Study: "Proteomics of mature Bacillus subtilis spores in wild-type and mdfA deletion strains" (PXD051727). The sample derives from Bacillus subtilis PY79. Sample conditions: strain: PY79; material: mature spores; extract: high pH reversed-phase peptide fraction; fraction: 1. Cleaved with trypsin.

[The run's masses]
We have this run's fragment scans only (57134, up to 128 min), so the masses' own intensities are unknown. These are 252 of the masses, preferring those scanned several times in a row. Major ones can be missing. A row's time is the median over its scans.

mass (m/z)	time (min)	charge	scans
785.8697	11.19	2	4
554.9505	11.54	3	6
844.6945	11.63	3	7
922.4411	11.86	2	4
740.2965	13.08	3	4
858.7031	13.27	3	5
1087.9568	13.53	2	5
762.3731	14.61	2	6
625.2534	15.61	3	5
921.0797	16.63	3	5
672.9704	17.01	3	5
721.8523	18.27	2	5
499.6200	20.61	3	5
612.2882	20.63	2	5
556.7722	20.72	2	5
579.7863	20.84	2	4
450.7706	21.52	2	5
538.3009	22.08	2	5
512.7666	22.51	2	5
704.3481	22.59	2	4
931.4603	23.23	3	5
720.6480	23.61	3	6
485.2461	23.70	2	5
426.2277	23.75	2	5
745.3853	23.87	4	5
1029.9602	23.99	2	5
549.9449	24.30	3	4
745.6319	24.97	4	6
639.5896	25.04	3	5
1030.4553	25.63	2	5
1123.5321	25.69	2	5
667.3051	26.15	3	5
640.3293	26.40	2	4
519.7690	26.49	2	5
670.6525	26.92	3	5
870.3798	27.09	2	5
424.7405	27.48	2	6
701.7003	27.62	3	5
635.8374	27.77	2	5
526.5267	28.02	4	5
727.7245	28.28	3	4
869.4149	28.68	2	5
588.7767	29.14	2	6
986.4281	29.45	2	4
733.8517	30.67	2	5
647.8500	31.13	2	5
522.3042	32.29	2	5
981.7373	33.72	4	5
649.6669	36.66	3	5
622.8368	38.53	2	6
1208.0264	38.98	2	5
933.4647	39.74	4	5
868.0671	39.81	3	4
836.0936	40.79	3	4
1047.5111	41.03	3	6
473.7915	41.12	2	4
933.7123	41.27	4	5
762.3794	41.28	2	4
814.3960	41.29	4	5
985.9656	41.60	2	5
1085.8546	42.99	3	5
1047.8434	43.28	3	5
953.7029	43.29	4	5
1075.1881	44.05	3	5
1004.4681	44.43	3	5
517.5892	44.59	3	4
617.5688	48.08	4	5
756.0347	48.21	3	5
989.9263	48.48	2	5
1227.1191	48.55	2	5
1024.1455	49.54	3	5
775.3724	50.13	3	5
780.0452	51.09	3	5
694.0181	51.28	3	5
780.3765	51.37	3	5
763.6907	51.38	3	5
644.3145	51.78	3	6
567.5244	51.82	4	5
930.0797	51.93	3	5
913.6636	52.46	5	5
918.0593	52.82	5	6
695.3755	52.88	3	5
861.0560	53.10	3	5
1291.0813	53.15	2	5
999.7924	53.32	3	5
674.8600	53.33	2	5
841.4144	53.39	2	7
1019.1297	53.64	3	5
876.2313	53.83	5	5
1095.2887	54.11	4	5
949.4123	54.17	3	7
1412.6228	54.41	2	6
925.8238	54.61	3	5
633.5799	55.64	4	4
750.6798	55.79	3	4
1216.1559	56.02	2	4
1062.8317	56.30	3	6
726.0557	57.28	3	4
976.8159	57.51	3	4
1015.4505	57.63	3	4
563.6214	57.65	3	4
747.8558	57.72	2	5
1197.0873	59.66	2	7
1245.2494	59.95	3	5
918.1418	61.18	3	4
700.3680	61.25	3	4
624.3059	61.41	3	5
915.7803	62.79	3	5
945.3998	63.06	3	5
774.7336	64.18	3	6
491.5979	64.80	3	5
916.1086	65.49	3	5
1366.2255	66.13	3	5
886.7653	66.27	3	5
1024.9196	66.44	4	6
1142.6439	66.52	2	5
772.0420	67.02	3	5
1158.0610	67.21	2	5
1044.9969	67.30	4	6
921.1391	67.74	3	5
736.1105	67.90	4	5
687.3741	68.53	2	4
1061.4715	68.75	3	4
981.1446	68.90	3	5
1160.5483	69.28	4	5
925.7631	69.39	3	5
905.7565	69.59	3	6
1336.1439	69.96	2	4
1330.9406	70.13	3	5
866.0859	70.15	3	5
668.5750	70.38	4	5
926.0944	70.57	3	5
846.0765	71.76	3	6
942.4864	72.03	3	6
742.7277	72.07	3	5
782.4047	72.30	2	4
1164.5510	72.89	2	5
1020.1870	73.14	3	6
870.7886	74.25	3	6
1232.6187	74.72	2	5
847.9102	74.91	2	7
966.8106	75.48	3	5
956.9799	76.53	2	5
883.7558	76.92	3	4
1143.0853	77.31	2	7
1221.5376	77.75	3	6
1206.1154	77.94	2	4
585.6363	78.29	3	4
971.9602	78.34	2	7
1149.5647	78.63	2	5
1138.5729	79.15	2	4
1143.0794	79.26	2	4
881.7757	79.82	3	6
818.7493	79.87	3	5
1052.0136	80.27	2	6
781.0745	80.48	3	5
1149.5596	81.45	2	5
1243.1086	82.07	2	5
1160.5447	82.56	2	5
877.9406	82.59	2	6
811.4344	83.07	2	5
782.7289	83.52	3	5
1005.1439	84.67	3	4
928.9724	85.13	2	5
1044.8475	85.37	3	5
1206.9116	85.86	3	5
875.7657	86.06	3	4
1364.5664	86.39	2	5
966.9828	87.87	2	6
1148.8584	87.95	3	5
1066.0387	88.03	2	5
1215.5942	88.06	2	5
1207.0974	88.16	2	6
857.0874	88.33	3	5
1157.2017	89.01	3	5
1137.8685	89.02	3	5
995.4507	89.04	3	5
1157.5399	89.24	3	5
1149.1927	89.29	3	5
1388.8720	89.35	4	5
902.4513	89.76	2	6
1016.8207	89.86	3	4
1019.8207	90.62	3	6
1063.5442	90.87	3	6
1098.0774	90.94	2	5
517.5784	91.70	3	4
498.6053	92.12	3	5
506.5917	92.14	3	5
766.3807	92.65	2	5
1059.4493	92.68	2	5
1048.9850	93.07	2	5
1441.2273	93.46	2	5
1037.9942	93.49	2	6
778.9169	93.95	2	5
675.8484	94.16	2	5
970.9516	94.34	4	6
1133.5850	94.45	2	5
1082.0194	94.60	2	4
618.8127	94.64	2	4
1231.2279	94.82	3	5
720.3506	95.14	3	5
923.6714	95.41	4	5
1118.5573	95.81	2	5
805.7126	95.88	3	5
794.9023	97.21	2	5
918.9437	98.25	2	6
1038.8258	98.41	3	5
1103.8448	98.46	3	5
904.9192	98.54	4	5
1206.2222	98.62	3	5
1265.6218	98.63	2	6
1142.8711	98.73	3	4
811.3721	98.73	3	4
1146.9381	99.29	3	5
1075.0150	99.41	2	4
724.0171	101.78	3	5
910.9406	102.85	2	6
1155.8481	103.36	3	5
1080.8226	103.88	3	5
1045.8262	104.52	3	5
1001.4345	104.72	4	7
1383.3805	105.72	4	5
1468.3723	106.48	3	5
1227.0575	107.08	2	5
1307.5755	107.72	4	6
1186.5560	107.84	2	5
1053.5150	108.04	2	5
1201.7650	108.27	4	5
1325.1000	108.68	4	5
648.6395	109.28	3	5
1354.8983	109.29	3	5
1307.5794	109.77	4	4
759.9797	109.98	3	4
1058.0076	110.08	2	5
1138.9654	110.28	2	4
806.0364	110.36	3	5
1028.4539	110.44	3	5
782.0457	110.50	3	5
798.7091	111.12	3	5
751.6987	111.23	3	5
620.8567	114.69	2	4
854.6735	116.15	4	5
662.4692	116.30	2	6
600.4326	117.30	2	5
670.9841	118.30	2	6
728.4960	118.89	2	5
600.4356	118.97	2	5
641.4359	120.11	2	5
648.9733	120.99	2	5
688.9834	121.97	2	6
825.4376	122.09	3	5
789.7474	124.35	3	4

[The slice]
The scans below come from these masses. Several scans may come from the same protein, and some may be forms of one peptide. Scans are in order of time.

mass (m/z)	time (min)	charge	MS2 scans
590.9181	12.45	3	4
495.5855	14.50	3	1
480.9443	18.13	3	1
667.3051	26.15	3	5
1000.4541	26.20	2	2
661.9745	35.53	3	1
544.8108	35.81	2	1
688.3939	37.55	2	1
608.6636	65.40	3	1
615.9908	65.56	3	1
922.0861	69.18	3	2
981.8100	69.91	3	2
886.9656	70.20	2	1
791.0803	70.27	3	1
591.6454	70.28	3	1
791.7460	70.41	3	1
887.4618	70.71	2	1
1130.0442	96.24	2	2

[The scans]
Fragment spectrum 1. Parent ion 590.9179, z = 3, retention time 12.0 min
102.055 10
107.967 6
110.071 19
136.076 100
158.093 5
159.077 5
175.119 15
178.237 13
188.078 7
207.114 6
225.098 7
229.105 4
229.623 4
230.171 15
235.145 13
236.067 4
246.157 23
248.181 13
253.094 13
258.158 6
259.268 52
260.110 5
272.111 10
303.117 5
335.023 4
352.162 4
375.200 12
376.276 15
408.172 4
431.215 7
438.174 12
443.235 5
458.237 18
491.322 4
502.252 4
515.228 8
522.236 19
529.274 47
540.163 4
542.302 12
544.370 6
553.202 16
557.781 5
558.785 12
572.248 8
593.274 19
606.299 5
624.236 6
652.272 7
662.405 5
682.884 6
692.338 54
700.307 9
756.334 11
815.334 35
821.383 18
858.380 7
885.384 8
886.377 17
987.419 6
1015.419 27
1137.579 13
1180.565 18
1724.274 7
Ions assigned: y1 +R = 175.119 | y2 +A = 246.157 | y3 +E = 375.200 | y4 +M(ox) = 522.236 | y5 +A = 593.274 | y6 +Y = 756.334 | y7 +E = 885.384 | b4 = 515.228 | b5 +G = 572.248 | b6 +Q = 700.307 | b7 +D = 815.334 | b7 2+ = 408.172 | b8 +A = 886.377 | b9 +E = 1015.419 | y1-NH3 = 158.093 | y4-CH4SO = 458.237 | y5-CH4SO = 529.274 | y6-CH4SO = 692.338 | y7-CH4SO = 821.383 | a2 = 235.145 | a8 = 858.380 | a9 = 987.419 | DH-CO internal = 225.098 | DH internal = 253.094 | VDH internal = 352.162 | DHGQ internal = 438.174 | imm E = 102.055 | imm H = 110.071 | imm Y = 136.076
Putative IDs:
1. YVDHGQDAEYAM(ox)EAR, 99%

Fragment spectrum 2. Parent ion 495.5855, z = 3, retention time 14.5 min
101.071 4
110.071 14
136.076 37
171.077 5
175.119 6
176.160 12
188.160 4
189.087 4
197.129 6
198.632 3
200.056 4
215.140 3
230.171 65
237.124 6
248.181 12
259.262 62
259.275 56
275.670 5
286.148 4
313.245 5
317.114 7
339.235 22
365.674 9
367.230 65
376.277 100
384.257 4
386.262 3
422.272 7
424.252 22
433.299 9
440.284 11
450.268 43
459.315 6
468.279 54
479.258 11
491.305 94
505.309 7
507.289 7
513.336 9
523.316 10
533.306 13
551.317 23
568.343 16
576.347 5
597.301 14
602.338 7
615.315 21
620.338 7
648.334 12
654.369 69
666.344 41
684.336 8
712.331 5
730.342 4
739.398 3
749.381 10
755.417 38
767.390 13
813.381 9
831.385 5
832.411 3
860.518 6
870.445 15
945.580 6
Ions assigned: y1 +K(tmt) = 376.277 | y2 +D = 491.305 | y3 +Y = 654.369 | y4 +T = 755.417 | y5 +N(deam) = 870.445 | b1 +(tmt)-H = 367.230 | b2 +T = 468.279 | b3 +M(ox) = 615.315 | b4 +N(deam) = 730.342 | b4 2+ = 365.674 | b5 +T = 831.385 | b2-H2O = 450.268 | b3-CH4SO = 551.317 | b3-H2O = 597.301 | b4-CH4SO = 666.344 | b4-H2O = 712.331 | b5-CH4SO = 767.390 | b5-H2O = 813.381 | a1 = 339.235 | a2 = 440.284 | imm H = 110.071 | imm Y = 136.076 | tag ion = 230.171
Putative IDs:
1. (tmt)-HTM(ox)N(deam)TYDK(tmt), 99%

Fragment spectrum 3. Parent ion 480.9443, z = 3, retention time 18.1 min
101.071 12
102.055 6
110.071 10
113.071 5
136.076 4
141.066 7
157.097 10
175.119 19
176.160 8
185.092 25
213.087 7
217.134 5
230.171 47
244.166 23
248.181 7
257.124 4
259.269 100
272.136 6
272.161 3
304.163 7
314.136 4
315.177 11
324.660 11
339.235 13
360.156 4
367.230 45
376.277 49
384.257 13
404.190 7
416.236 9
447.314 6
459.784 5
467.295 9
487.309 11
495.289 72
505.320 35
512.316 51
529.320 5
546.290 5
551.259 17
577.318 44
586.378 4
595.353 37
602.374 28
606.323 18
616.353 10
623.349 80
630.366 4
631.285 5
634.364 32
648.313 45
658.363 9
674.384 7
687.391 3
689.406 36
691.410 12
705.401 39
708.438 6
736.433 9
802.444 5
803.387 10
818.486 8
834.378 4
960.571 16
Ions assigned: y1 +K(tmt) = 376.277 | y2 +E = 505.320 | y3 +E = 634.364 | y4 +A = 705.401 | y5 +L = 818.486 | b1 +(tmt)-H = 367.230 | b2 +Q = 495.289 | b3 +Q = 623.349 | b4 +L = 736.433 | y2-H2O = 487.309 | y3-H2O = 616.353 | y4-H2O = 687.391 | b3-NH3 = 606.323 | a1 = 339.235 | a2 = 467.295 | a3 = 595.353 | a4 = 708.438 | QQ internal = 257.124 | imm Q = 101.071 | imm E = 102.055 | imm H = 110.071 | tag ion = 230.171
Putative IDs:
1. (tmt)-HQQLAEEK(tmt), 99%

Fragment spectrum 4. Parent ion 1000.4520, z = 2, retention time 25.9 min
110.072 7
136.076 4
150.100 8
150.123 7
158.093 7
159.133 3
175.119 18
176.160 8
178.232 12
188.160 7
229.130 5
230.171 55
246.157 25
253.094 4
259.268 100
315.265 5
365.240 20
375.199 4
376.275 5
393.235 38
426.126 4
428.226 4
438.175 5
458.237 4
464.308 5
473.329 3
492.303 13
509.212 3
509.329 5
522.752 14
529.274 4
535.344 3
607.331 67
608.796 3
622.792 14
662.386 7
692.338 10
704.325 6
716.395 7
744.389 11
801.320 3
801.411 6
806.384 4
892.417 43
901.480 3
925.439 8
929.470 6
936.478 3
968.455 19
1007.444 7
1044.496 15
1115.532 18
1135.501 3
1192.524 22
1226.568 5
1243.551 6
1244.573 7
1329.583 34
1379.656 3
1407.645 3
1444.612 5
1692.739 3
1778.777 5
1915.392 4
Against scan 1, the neutral mass is about 229.16 Da heavier. Recurring here: scan 1's y1, y2 and y3. Moved by the same mass, divided by the ion's charge: that scan's b4 to 744.389, b5 to 801.411, b6 to 929.470, b7 to 1044.496, b7 2+ to 522.752.
Ions assigned: y1 +R = 175.119 | y2 +A = 246.157 | y3 +E = 375.199 | b1 +(tmt)-Y = 393.235 | b2 +V = 492.303 | b3 +D = 607.331 | b4 +H = 744.389 | b5 +G = 801.411 | b6 +Q = 929.470 | b7 +D = 1044.496 | b7 2+ = 522.752 | b8 +A = 1115.532 | b9 +E = 1244.573 | b9 2+ = 622.792 | b10 +Y = 1407.645 | b10 2+ = 704.325 | y1-NH3 = 158.093 | y2-NH3 = 229.130 | y4-CH4SO = 458.237 | y5-CH4SO = 529.274 | y6-CH4SO = 692.338 | y8-CH4SO = 892.417 | y9-CH4SO = 1007.444 | y10-CH4SO = 1135.501 | y11-CH4SO = 1192.524 | y12-CH4SO = 1329.583 | y13-CH4SO = 1444.612 | b9-H2O = 1226.568 | a1 = 365.240 | a2 = 464.308 | a4 = 716.395 | a6 = 901.480 | p-CH4SO 2+ = 968.455 | DH internal = 253.094 | DHGQ internal = 438.175 | imm H = 110.072 | imm Y = 136.076 | tag ion = 230.171
Putative IDs:
1. (tmt)-YVDHGQDAEYAM(ox)EAR, 99%

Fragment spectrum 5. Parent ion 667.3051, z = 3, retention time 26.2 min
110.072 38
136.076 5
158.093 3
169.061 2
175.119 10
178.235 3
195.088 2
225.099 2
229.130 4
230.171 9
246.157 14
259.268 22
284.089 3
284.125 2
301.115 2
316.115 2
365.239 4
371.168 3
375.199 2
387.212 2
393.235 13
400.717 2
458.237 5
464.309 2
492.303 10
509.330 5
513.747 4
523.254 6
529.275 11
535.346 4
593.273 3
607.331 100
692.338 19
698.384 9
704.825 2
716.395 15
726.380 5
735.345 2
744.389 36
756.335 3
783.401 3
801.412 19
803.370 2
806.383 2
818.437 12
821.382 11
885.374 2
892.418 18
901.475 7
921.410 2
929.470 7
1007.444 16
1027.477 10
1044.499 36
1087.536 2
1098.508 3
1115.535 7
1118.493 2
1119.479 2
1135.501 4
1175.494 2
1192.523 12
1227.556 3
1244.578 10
Same neutral mass as scan 4, in a different charge state and at about the same time. Shared peaks include scan 4's b5, b6, b7, b8, b9, y1, y2 and y3.
Ions assigned: y1 +R = 175.119 | y2 +A = 246.157 | y3 +E = 375.199 | y5 +AM(ox) = 593.273 | y6 +Y = 756.335 | y7 +E = 885.374 | b1 +(tmt)-Y = 393.235 | b2 +V = 492.303 | b3 +D = 607.331 | b4 +H = 744.389 | b5 +G = 801.412 | b6 +Q = 929.470 | b7 +D = 1044.499 | b8 +A = 1115.535 | b9 +E = 1244.578 | y1-NH3 = 158.093 | y2-NH3 = 229.130 | y4-CH4SO = 458.237 | y5-CH4SO = 529.275 | y6-CH4SO = 692.338 | y7-CH4SO = 821.382 | y8-CH4SO = 892.418 | y9-CH4SO = 1007.444 | y10-CH4SO = 1135.501 | y11-CH4SO = 1192.523 | b4-H2O = 726.380 | b5-H2O = 783.401 | b7-NH3 = 1027.477 | b7-H2O 2+ = 513.747 | b8-NH3 = 1098.508 | b9-NH3 = 1227.556 | a1 = 365.239 | a2 = 464.309 | a4 = 716.395 | a6 = 901.475 | a8 = 1087.536 | HG internal = 195.088 | GQD internal = 301.115 | DAE internal = 316.115 | imm H = 110.072 | imm Y = 136.076 | tag ion = 230.171
Putative IDs:
1. (tmt)-YVDHGQDAEYAM(ox)EAR, 99%

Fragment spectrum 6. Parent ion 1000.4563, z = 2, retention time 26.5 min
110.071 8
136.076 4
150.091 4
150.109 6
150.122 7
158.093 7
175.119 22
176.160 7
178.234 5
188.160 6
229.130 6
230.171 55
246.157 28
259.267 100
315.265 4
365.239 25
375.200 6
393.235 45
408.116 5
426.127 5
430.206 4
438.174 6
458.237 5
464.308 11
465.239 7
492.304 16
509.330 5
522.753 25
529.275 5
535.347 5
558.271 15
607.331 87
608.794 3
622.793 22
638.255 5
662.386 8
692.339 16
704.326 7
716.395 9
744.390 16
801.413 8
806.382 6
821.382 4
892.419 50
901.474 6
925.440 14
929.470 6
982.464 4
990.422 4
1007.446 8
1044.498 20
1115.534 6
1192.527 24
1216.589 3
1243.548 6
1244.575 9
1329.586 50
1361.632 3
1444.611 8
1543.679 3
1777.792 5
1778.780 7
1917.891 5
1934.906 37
The same neutral mass as scan 5, at another charge and at about the same time. Shared peaks include scan 5's b5, b6, b7, b8, b9, y1, y2 and y3.
Ions assigned: y1 +R = 175.119 | y2 +A = 246.157 | y3 +E = 375.200 | b1 +(tmt)-Y = 393.235 | b2 +V = 492.304 | b3 +D = 607.331 | b4 +H = 744.390 | b5 +G = 801.413 | b6 +Q = 929.470 | b7 +D = 1044.498 | b7 2+ = 522.753 | b8 +A = 1115.534 | b8 2+ = 558.271 | b9 +E = 1244.575 | b9 2+ = 622.793 | b10 2+ +Y = 704.326 | y1-NH3 = 158.093 | y2-NH3 = 229.130 | y4-CH4SO = 458.237 | y5-CH4SO = 529.275 | y6-CH4SO = 692.339 | y7-CH4SO = 821.382 | y8-CH4SO = 892.419 | y9-CH4SO = 1007.446 | y11-CH4SO = 1192.527 | y12-CH4SO = 1329.586 | y13-CH4SO = 1444.611 | y14-CH4SO = 1543.679 | a1 = 365.239 | a2 = 464.308 | a4 = 716.395 | a6 = 901.474 | a9 = 1216.589 | DHGQ internal = 438.174 | imm H = 110.071 | imm Y = 136.076 | tag ion = 230.171
Putative IDs:
1. (tmt)-YVDHGQDAEYAM(ox)EAR, 99%

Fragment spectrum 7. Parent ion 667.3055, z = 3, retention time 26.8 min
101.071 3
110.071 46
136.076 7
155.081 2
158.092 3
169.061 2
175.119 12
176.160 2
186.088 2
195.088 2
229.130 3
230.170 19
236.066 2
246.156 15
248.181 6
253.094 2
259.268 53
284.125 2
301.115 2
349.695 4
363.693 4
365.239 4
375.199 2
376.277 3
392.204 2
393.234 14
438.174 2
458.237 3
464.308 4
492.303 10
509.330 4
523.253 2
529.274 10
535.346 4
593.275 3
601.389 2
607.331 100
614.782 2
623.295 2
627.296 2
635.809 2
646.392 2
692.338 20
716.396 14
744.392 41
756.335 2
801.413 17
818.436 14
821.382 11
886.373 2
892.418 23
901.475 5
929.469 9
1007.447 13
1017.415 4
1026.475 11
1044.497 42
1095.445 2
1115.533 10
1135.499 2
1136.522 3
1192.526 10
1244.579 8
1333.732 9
The same precursor as scan 5. Recurring here: that scan's b7, b8, b9, y1, y2, y3, y5 and y6.
Ions assigned: y1 +R = 175.119 | y2 +A = 246.156 | y3 +E = 375.199 | y5 +AM(ox) = 593.275 | y6 +Y = 756.335 | b1 +(tmt)-Y = 393.234 | b2 +V = 492.303 | b3 +D = 607.331 | b4 +H = 744.392 | b5 +G = 801.413 | b6 +Q = 929.469 | b7 +D = 1044.497 | b8 +A = 1115.533 | b9 +E = 1244.579 | y1-NH3 = 158.092 | y2-NH3 = 229.130 | y4-CH4SO = 458.237 | y5-CH4SO = 529.274 | y6-CH4SO = 692.338 | y7-CH4SO = 821.382 | y8-CH4SO = 892.418 | y9-CH4SO = 1007.447 | y10-CH4SO = 1135.499 | y11-CH4SO = 1192.526 | b4-H2O 2+ = 363.693 | b5-H2O 2+ = 392.204 | a1 = 365.239 | a2 = 464.308 | a4 = 716.396 | a6 = 901.475 | GQ internal = 186.088 | HG internal = 195.088 | DH internal = 253.094 | GQD internal = 301.115 | DHGQ internal = 438.174 | imm Q = 101.071 | imm H = 110.071 | imm Y = 136.076 | tag ion = 230.170
Putative IDs:
1. (tmt)-YVDHGQDAEYAM(ox)EAR, 99%

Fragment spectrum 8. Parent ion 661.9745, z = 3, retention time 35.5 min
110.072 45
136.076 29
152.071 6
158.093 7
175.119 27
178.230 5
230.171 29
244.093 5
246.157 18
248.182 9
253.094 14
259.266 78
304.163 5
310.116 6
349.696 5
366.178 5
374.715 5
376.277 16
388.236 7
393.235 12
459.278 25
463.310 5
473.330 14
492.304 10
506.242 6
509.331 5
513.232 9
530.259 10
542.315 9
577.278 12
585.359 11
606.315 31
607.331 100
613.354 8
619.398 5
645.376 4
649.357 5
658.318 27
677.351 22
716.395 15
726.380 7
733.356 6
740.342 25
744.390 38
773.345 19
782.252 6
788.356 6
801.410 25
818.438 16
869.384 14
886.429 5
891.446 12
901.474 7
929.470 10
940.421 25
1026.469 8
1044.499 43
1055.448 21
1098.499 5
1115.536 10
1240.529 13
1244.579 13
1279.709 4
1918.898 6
Relative to scan 4, this peptide measures about 15.99 Da lighter. Recurring here: scan 4's b4, b5, b6, b7, b8, b9, y1 and y2.
Ions assigned: y1 +R = 175.119 | y2 +A = 246.157 | y4 +ME = 506.242 | y5 +A = 577.278 | y6 +Y = 740.342 | y7 +E = 869.384 | y8 +A = 940.421 | y9 +D = 1055.448 | y11 +GQ = 1240.529 | b1 +(tmt)-Y = 393.235 | b2 +V = 492.304 | b3 +D = 607.331 | b4 +H = 744.390 | b5 +G = 801.410 | b6 +Q = 929.470 | b7 +D = 1044.499 | b8 +A = 1115.536 | b9 +E = 1244.579 | y1-NH3 = 158.093 | b4-H2O = 726.380 | b8-NH3 = 1098.499 | a4 = 716.395 | a6 = 901.474 | QD internal = 244.093 | DH internal = 253.094 | DHG internal = 310.116 | imm H = 110.072 | imm Y = 136.076 | tag ion = 230.171
Putative IDs:
1. (tmt)-YVDHGQDAEYAMEAR, 99%

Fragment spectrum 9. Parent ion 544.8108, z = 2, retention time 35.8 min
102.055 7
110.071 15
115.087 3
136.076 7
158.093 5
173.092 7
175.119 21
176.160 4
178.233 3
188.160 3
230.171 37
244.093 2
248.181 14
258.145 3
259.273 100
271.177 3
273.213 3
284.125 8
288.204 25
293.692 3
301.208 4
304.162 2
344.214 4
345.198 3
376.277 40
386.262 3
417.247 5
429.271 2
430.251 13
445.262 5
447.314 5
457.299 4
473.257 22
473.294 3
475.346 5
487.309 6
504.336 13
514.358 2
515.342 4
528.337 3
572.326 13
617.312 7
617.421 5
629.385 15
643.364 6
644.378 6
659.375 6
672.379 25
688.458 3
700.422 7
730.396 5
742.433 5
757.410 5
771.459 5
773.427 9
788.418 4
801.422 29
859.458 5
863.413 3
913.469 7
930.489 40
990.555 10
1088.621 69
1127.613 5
Ions assigned: y1 +R = 175.119 | y2 +I = 288.204 | y3 +E = 417.247 | y5 +IE = 659.375 | y6 +E = 788.418 | b1 +(tmt)-A = 301.208 | b2 +E = 430.251 | b4 +IE = 672.379 | b5 +E = 801.422 | y1-NH3 = 158.093 | y2-NH3 = 271.177 | a1 = 273.213 | a3 = 515.342 | a5 = 773.427 | p = 1088.621 | imm E = 102.055 | tag ion = 230.171
Putative IDs:
1. (tmt)-AEIEEIR, 95%

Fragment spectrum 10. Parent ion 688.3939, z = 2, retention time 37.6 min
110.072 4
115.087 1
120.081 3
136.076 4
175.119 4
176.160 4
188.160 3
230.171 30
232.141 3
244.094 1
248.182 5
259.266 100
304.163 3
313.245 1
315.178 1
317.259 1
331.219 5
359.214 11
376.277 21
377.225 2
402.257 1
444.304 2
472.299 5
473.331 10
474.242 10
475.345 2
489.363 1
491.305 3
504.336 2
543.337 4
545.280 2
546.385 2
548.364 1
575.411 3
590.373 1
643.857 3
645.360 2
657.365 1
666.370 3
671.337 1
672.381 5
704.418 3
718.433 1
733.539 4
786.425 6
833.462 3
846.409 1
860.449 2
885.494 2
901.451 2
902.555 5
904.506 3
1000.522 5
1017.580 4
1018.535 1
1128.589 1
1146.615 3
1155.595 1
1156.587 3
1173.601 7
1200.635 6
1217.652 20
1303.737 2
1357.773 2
Ions assigned: y1 +K(tmt) = 376.277 | y2 +D = 491.305 | y3 +V = 590.373 | y4 +N = 704.418 | y5 +E = 833.462 | y6 +A = 904.506 | y7 +L = 1017.580 | b1 +(tmt)-E = 359.214 | b2 +L = 472.299 | b3 +A = 543.337 | b4 +E = 672.381 | b5 +N = 786.425 | b6 +V = 885.494 | b7 +D = 1000.522 | a1 = 331.219 | a2 = 444.304 | tag ion = 230.171
Putative IDs:
1. (tmt)-ELAENVDK(tmt), 98%

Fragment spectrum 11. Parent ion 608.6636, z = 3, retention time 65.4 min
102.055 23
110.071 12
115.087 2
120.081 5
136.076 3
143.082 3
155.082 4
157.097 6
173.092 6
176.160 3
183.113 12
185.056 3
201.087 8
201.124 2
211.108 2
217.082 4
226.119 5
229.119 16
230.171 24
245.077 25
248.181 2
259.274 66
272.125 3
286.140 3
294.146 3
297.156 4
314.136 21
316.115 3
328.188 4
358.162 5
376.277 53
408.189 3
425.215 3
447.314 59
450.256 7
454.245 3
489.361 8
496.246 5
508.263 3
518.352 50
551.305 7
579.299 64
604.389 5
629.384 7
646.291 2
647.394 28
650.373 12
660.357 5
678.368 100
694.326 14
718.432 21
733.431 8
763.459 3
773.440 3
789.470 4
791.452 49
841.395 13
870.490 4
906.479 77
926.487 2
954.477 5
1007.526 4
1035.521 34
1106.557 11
Ions assigned: y1 +K(tmt) = 376.277 | y2 +A = 447.314 | y3 +A = 518.352 | y4 +E = 647.394 | y5 +A = 718.432 | y6 +A = 789.470 | b2 +(tmt)-GY = 450.256 | b3 +E = 579.299 | b4 +V = 678.368 | b5 +L = 791.452 | b6 +D = 906.479 | b7 +E = 1035.521 | b8 +A = 1106.557 | y4-H2O = 629.384 | y8-H2O 2+ = 508.263 | b4-H2O = 660.357 | b5-H2O = 773.440 | a3 = 551.305 | a4 = 650.373 | a5 = 763.459 | a7 = 1007.526 | AA-CO internal = 115.087 | AA internal = 143.082 | EA-CO internal = 173.092 | EA internal = 201.087 | EV-CO internal = 201.124 | EV-H2O internal = 211.108 | DE-CO internal = 217.082 | EV internal = 229.119 | DE internal = 245.077 | EAA internal = 272.125 | DEA internal = 316.115 | VLD internal = 328.188 | LDE internal = 358.162 | imm E = 102.055 | imm Y = 136.076 | tag ion = 230.171
Putative IDs:
1. (tmt)-GYEVLDEAAEAAK(tmt), 99%

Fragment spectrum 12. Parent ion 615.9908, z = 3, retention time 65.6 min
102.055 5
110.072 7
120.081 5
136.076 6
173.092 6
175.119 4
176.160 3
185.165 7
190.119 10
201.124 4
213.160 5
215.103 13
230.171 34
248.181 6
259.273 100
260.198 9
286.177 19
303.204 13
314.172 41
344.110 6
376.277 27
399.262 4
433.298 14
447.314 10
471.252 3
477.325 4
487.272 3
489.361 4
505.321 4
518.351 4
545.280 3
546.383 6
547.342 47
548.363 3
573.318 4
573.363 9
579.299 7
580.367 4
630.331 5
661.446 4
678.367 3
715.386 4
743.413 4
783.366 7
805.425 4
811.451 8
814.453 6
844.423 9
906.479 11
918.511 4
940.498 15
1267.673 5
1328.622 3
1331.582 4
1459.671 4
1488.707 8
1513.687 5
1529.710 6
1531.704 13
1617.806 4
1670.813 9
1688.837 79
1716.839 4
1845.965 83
Ions assigned: y1 +K(tmt) = 376.277 | y2 +A = 447.314 | y3 +A = 518.351 | y7 = 940.498 | y10 +VLD = 1267.673 | b3 +(tmt)-GYE = 579.299 | b4 +V = 678.367 | b6 +LD = 906.479 | b10 = 1328.622 | p = 1845.965 | imm E = 102.055 | imm Y = 136.076 | tag ion = 230.171
Putative IDs:
1. (tmt)-GYEVLDEAAEAAK(tmt) and a sodium ion in place of a proton (+21.982 Da), position not fixed by the fragments, 40%

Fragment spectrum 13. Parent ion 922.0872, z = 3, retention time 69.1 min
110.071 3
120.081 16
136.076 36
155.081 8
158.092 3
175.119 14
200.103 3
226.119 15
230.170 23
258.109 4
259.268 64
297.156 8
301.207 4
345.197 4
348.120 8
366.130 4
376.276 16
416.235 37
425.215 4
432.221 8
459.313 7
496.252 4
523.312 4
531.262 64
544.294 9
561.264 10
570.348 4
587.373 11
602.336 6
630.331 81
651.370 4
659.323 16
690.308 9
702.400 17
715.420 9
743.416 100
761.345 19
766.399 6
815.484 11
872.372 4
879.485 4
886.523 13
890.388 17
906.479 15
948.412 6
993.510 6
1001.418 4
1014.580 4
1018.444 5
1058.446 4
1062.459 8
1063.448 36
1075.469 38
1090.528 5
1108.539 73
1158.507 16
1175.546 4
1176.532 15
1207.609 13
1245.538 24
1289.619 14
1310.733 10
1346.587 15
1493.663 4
Ions assigned: y1 +R = 175.119 | y3 +QE = 432.221 | y4 +E = 561.264 | y5 +E = 690.308 | y6 +A = 761.345 | y7 +E = 890.388 | y8 +Q = 1018.444 | y9 +G = 1075.469 | b1 +(tmt)-D = 345.197 | b2 +A = 416.235 | b3 +D = 531.262 | b4 +V = 630.331 | b5 +I = 743.416 | b6 +Y = 906.479 | b7 +S = 993.510 | b8 +D = 1108.539 | b9 +V = 1207.609 | y1-NH3 = 158.092 | y7-H2O = 872.372 | y8-NH3 = 1001.418 | y9-NH3 = 1058.446 | y10-CH4SO = 1158.507 | y11-CH4SO = 1245.538 | y12-CH4SO = 1346.587 | y13-CH4SO = 1493.663 | b8-H2O = 1090.528 | a4 = 602.336 | a5 = 715.420 | QE internal = 258.109 | YSD-H2O internal = 348.120 | YSD internal = 366.130 | imm F = 120.081 | imm Y = 136.076 | tag ion = 230.170
Putative IDs:
1. (tmt)-DADVIYSDVFTSM(ox)GQEAEEQER, 99%

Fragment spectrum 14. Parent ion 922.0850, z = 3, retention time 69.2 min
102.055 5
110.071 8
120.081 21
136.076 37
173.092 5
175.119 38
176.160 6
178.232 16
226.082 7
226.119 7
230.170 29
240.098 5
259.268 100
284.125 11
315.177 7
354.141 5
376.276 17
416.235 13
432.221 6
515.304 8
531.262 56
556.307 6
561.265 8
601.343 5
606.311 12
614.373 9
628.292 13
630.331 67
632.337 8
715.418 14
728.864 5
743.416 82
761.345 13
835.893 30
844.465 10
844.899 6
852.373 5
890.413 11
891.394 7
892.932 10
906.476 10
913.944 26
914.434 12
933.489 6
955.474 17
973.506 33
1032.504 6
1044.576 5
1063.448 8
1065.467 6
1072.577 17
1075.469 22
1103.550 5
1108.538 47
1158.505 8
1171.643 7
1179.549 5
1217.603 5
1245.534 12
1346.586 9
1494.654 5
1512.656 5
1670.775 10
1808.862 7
The same precursor as scan 13 and at about the same time. Recurring here: scan 13's b5, b6, b8, y1, y3, y4, y6 and y9.
Ions assigned: y1 +R = 175.119 | y3 +QE = 432.221 | y4 +E = 561.265 | y6 +AE = 761.345 | y9 +GQE = 1075.469 | b2 +(tmt)-DA = 416.235 | b3 +D = 531.262 | b4 +V = 630.331 | b5 +I = 743.416 | b6 +Y = 906.476 | b8 +SD = 1108.538 | y10-CH4SO = 1158.505 | y11-CH4SO = 1245.534 | y12-CH4SO = 1346.586 | a5 = 715.418 | imm E = 102.055 | imm F = 120.081 | imm Y = 136.076 | tag ion = 230.170
Putative IDs:
1. (tmt)-DADVIYSDVFTSM(ox)GQEAEEQER, 99%

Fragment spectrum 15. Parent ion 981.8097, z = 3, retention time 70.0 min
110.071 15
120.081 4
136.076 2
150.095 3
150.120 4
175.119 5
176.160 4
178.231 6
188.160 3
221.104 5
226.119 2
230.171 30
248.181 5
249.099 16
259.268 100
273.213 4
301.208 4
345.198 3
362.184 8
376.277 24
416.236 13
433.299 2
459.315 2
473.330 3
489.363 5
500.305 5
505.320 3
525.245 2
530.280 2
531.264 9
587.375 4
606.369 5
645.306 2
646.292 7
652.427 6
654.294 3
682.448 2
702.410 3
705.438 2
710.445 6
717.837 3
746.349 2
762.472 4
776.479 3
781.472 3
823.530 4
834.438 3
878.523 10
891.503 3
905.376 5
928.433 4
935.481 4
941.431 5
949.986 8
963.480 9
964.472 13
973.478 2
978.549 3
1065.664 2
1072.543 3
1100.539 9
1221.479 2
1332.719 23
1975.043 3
Ions assigned: y1 +K(tmt) = 376.277 | y2 +E = 505.320 | y3 +T = 606.369 | y4 +V = 705.438 | y5 +A = 776.479 | y6 +N(deam) = 891.503 | b1 +(tmt)-N(deam) = 345.198 | b2 +A = 416.236 | b3 +N = 530.280 | b11 2+ = 717.837 | imm H = 110.071 | imm F = 120.081 | tag ion = 230.171
Putative IDs:
1. (tmt)-N(deam)ANFTGEHFADQEFDVN(deam)AVTEK(tmt), 90%
2. (tmt)-NANFTGEHFADQEFDVN(deam)AVTEK(tmt) with an M+1 precursor, 5%

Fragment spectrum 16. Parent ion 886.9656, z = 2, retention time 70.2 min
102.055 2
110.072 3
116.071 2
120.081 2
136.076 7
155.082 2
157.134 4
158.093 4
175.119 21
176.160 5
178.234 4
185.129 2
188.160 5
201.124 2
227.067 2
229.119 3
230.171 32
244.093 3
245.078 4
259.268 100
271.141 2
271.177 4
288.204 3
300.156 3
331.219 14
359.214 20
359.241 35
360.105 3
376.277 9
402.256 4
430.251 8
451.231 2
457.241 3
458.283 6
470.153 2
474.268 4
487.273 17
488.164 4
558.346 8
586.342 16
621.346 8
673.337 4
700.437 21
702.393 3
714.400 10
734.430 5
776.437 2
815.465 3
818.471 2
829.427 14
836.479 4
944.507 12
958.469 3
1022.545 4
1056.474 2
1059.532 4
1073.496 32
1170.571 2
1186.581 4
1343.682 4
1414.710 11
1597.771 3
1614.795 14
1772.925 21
Ions assigned: y1 +R = 175.119 | y2 +I = 288.204 | y3 +A = 359.241 | y4 +D = 474.268 | y6 +IL = 700.437 | y7 +D = 815.465 | y8 +E = 944.507 | y9 +D = 1059.532 | y12 +GVQ = 1343.682 | b1 +(tmt)-E = 359.214 | b2 +A = 430.251 | b3 +G = 487.273 | b4 +V = 586.342 | b5 +Q = 714.400 | b6 +D = 829.427 | b7 +E = 958.469 | b8 +D = 1073.496 | b9 +I = 1186.581 | y1-NH3 = 158.093 | y2-NH3 = 271.177 | y4-NH3 = 457.241 | y10-NH3 = 1170.571 | b8-NH3 = 1056.474 | a1 = 331.219 | a2 = 402.256 | a4 = 558.346 | p = 1772.925 | AI-CO internal = 157.134 | AI internal = 185.129 | DI-CO internal = 201.124 | DE-H2O internal = 227.067 | DI internal = 229.119 | QD internal = 244.093 | DE internal = 245.078 | LDA internal = 300.156 | DED internal = 360.105 | QDED internal = 488.164 | imm E = 102.055 | tag ion = 230.171
Putative IDs:
1. (tmt)-EAGVQDEDILDAIR, 99%

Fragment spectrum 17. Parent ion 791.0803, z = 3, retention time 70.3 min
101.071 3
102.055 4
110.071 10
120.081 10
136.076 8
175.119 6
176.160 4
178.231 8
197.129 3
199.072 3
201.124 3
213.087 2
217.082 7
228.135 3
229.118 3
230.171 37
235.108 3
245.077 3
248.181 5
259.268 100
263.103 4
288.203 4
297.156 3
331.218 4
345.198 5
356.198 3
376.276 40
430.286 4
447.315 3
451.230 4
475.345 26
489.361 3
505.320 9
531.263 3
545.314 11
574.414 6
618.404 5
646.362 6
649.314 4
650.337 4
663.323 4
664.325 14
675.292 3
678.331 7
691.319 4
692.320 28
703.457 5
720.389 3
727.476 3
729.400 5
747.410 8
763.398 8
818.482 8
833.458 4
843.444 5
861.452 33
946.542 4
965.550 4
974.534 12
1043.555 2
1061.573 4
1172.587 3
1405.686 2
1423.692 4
Ions assigned: y1 +K(tmt) = 376.276 | y2 +V = 475.345 | y3 +V = 574.414 | y4 +E = 703.457 | y5 +D = 818.482 | y6 +F = 965.550 | b1 +(tmt)-T = 331.218 | b2 +V = 430.286 | b3 +D = 545.314 | b4 +T = 646.362 | b5 +T = 747.410 | b6 +N = 861.452 | b7 +I = 974.534 | b8 +S = 1061.573 | b5-H2O = 729.400 | b6-H2O = 843.444 | b8-H2O = 1043.555 | a6 = 833.458 | a7 = 946.542 | imm E = 102.055 | imm F = 120.081 | tag ion = 230.171
Putative IDs:
1. (tmt)-TVDTTNISETDFDEVVK(tmt), 99%

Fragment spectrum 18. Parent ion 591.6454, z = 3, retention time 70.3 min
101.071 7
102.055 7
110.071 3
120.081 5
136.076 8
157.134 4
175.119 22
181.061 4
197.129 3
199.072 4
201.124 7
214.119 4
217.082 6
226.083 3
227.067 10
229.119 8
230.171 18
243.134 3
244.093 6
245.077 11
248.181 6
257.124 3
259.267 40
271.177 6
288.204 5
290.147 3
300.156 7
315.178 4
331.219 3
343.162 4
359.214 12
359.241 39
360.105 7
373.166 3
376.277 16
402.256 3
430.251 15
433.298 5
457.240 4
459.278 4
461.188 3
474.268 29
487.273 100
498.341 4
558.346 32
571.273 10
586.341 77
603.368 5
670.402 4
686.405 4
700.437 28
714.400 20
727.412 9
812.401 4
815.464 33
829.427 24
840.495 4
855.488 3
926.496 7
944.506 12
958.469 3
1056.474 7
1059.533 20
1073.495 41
The same neutral mass as scan 16, at another charge and at about the same time. Shared peaks include scan 16's y1, y2, y3, y4, y6, y7, y8 and y9.
Ions assigned: y1 +R = 175.119 | y2 +I = 288.204 | y3 +A = 359.241 | y4 +D = 474.268 | y6 +IL = 700.437 | y7 +D = 815.464 | y8 +E = 944.506 | y9 +D = 1059.533 | b1 +(tmt)-E = 359.214 | b2 +A = 430.251 | b3 +G = 487.273 | b4 +V = 586.341 | b5 +Q = 714.400 | b6 +D = 829.427 | b7 +E = 958.469 | b8 +D = 1073.495 | y2-NH3 = 271.177 | y4-NH3 = 457.240 | y8-H2O = 926.496 | b6-NH3 = 812.401 | b8-NH3 = 1056.474 | a1 = 331.219 | a2 = 402.256 | a3 = 459.278 | a4 = 558.346 | a5 = 686.405 | DI-CO internal = 201.124 | DE-CO internal = 217.082 | DE-H2O internal = 227.067 | DI internal = 229.119 | QD internal = 244.093 | DE internal = 245.077 | LDA internal = 300.156 | VQD internal = 343.162 | DED internal = 360.105 | imm Q = 101.071 | imm E = 102.055 | tag ion = 230.171
Putative IDs:
1. (tmt)-EAGVQDEDILDAIR, 99%

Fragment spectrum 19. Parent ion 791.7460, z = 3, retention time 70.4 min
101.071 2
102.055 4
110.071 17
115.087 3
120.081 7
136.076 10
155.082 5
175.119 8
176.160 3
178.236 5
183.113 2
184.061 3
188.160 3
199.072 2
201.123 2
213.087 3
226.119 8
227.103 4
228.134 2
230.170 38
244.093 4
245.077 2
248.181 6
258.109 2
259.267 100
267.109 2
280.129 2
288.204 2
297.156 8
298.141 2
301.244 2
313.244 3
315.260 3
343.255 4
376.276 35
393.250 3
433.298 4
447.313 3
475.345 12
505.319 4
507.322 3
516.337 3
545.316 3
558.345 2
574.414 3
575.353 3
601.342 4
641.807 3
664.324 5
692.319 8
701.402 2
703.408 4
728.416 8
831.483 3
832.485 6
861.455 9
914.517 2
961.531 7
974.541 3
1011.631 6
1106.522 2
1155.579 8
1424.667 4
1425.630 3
Ions assigned: y1 +K(tmt) = 376.276 | y2 +V = 475.345 | y3 +V = 574.414 | b3 +(tmt)-TVD = 545.316 | b6 +TTN = 861.455 | b7 +I = 974.541 | imm E = 102.055 | imm F = 120.081 | tag ion = 230.170
Putative IDs:
1. (tmt)-TVDTTNISETDFDEVVK(tmt) with an M+2 precursor, 70%

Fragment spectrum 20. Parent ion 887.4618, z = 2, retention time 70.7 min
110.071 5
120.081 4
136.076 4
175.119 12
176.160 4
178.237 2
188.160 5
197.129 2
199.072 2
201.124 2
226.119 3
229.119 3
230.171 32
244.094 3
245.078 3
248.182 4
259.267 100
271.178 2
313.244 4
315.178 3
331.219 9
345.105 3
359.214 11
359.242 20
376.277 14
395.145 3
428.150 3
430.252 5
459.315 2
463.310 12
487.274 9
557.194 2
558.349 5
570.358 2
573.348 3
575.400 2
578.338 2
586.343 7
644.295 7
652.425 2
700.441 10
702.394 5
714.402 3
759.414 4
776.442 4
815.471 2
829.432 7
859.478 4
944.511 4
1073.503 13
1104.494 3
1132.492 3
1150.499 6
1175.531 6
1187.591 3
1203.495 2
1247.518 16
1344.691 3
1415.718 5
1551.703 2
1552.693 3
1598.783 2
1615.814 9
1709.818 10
Ions assigned: y1 +R = 175.119 | y3 +AI = 359.242 | y6 +ILD = 700.441 | y7 +D = 815.471 | y8 +E = 944.511 | y10 +QD = 1187.591 | b1 +(tmt)-E = 359.214 | b2 +A = 430.252 | b3 +G = 487.274 | b4 +V = 586.343 | b5 +Q = 714.402 | b6 +D = 829.432 | b8 +ED = 1073.503 | y2-NH3 = 271.178 | a1 = 331.219 | a4 = 558.349 | tag ion = 230.171
Putative IDs:
1. (tmt)-EAGVQDEDILDAIR with an M+1 precursor, 99%

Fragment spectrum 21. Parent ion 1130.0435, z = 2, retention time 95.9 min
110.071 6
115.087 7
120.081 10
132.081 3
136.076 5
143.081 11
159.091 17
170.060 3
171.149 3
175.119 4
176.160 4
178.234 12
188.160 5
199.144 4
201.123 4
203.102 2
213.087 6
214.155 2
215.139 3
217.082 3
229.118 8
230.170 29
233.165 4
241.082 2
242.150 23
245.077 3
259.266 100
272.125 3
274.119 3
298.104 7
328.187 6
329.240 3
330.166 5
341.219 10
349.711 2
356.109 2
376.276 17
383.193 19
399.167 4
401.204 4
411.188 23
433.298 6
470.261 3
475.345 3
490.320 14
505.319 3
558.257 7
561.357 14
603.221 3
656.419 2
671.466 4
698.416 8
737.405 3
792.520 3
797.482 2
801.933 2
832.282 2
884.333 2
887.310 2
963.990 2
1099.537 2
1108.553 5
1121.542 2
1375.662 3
Ions assigned: no assignments
Putative IDs: unassigned

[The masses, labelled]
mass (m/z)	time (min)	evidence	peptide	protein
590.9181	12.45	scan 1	YVDHGQDAEYAM(ox)EAR	qoxA
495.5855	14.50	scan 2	(tmt)-HTM(ox)N(deam)TYDK(tmt)	nfrA1
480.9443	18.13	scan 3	(tmt)-HQQLAEEK(tmt)	nfrA1
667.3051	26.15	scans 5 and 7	(tmt)-YVDHGQDAEYAM(ox)EAR	qoxA
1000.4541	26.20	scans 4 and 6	(tmt)-YVDHGQDAEYAM(ox)EAR	qoxA
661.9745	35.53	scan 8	(tmt)-YVDHGQDAEYAMEAR	qoxA
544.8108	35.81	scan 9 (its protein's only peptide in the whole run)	(tmt)-AEIEEIR	scpB (rests on one peptide)
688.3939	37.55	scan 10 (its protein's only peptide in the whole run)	(tmt)-ELAENVDK(tmt)	sirC (rests on one peptide)
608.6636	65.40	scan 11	(tmt)-GYEVLDEAAEAAK(tmt)	argF
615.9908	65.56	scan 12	(tmt)-GYEVLDEAAEAAK(tmt) plus a sodium ion in place of a proton (+21.982 Da), site not determined (only a guess)	argF, if the peptide is right
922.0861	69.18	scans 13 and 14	(tmt)-DADVIYSDVFTSM(ox)GQEAEEQER	argF
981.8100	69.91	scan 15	(tmt)-N(deam)ANFTGEHFADQEFDVN(deam)AVTEK(tmt) (modification uncertain)	qoxA
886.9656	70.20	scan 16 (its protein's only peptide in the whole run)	(tmt)-EAGVQDEDILDAIR	yqeK (rests on one peptide)
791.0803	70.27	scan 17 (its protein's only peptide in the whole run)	(tmt)-TVDTTNISETDFDEVVK(tmt)	rbsA (rests on one peptide)
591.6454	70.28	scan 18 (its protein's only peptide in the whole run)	(tmt)-EAGVQDEDILDAIR	yqeK (rests on one peptide)
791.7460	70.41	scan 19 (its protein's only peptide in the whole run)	(tmt)-TVDTTNISETDFDEVVK(tmt) with an M+2 precursor (uncertain)	rbsA, if the peptide is right (rests on one peptide)
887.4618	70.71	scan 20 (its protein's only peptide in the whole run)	(tmt)-EAGVQDEDILDAIR with an M+1 precursor	yqeK (rests on one peptide)
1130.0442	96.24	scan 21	unknown	-

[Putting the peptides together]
- Scans 1, 4, 5, 6, 7, 8 and 15: 2 peptides of Quinol oxidase subunit 2 (qoxA, P34957). These scans cover residues 211-232 and 274-288 of its 321 residues.
- Scans 2 and 3: 2 peptides of FMN reductase (NADPH) (nfrA1, P39605). These scans cover residues 86-93 and 196-203 of its 249 residues.
- Scans 11, 13 and 14: 2 peptides of Ornithine carbamoyltransferase (argF, P18186). These scans cover residues 189-201 and 223-244 of its 319 residues. Scan 12 may belong here too.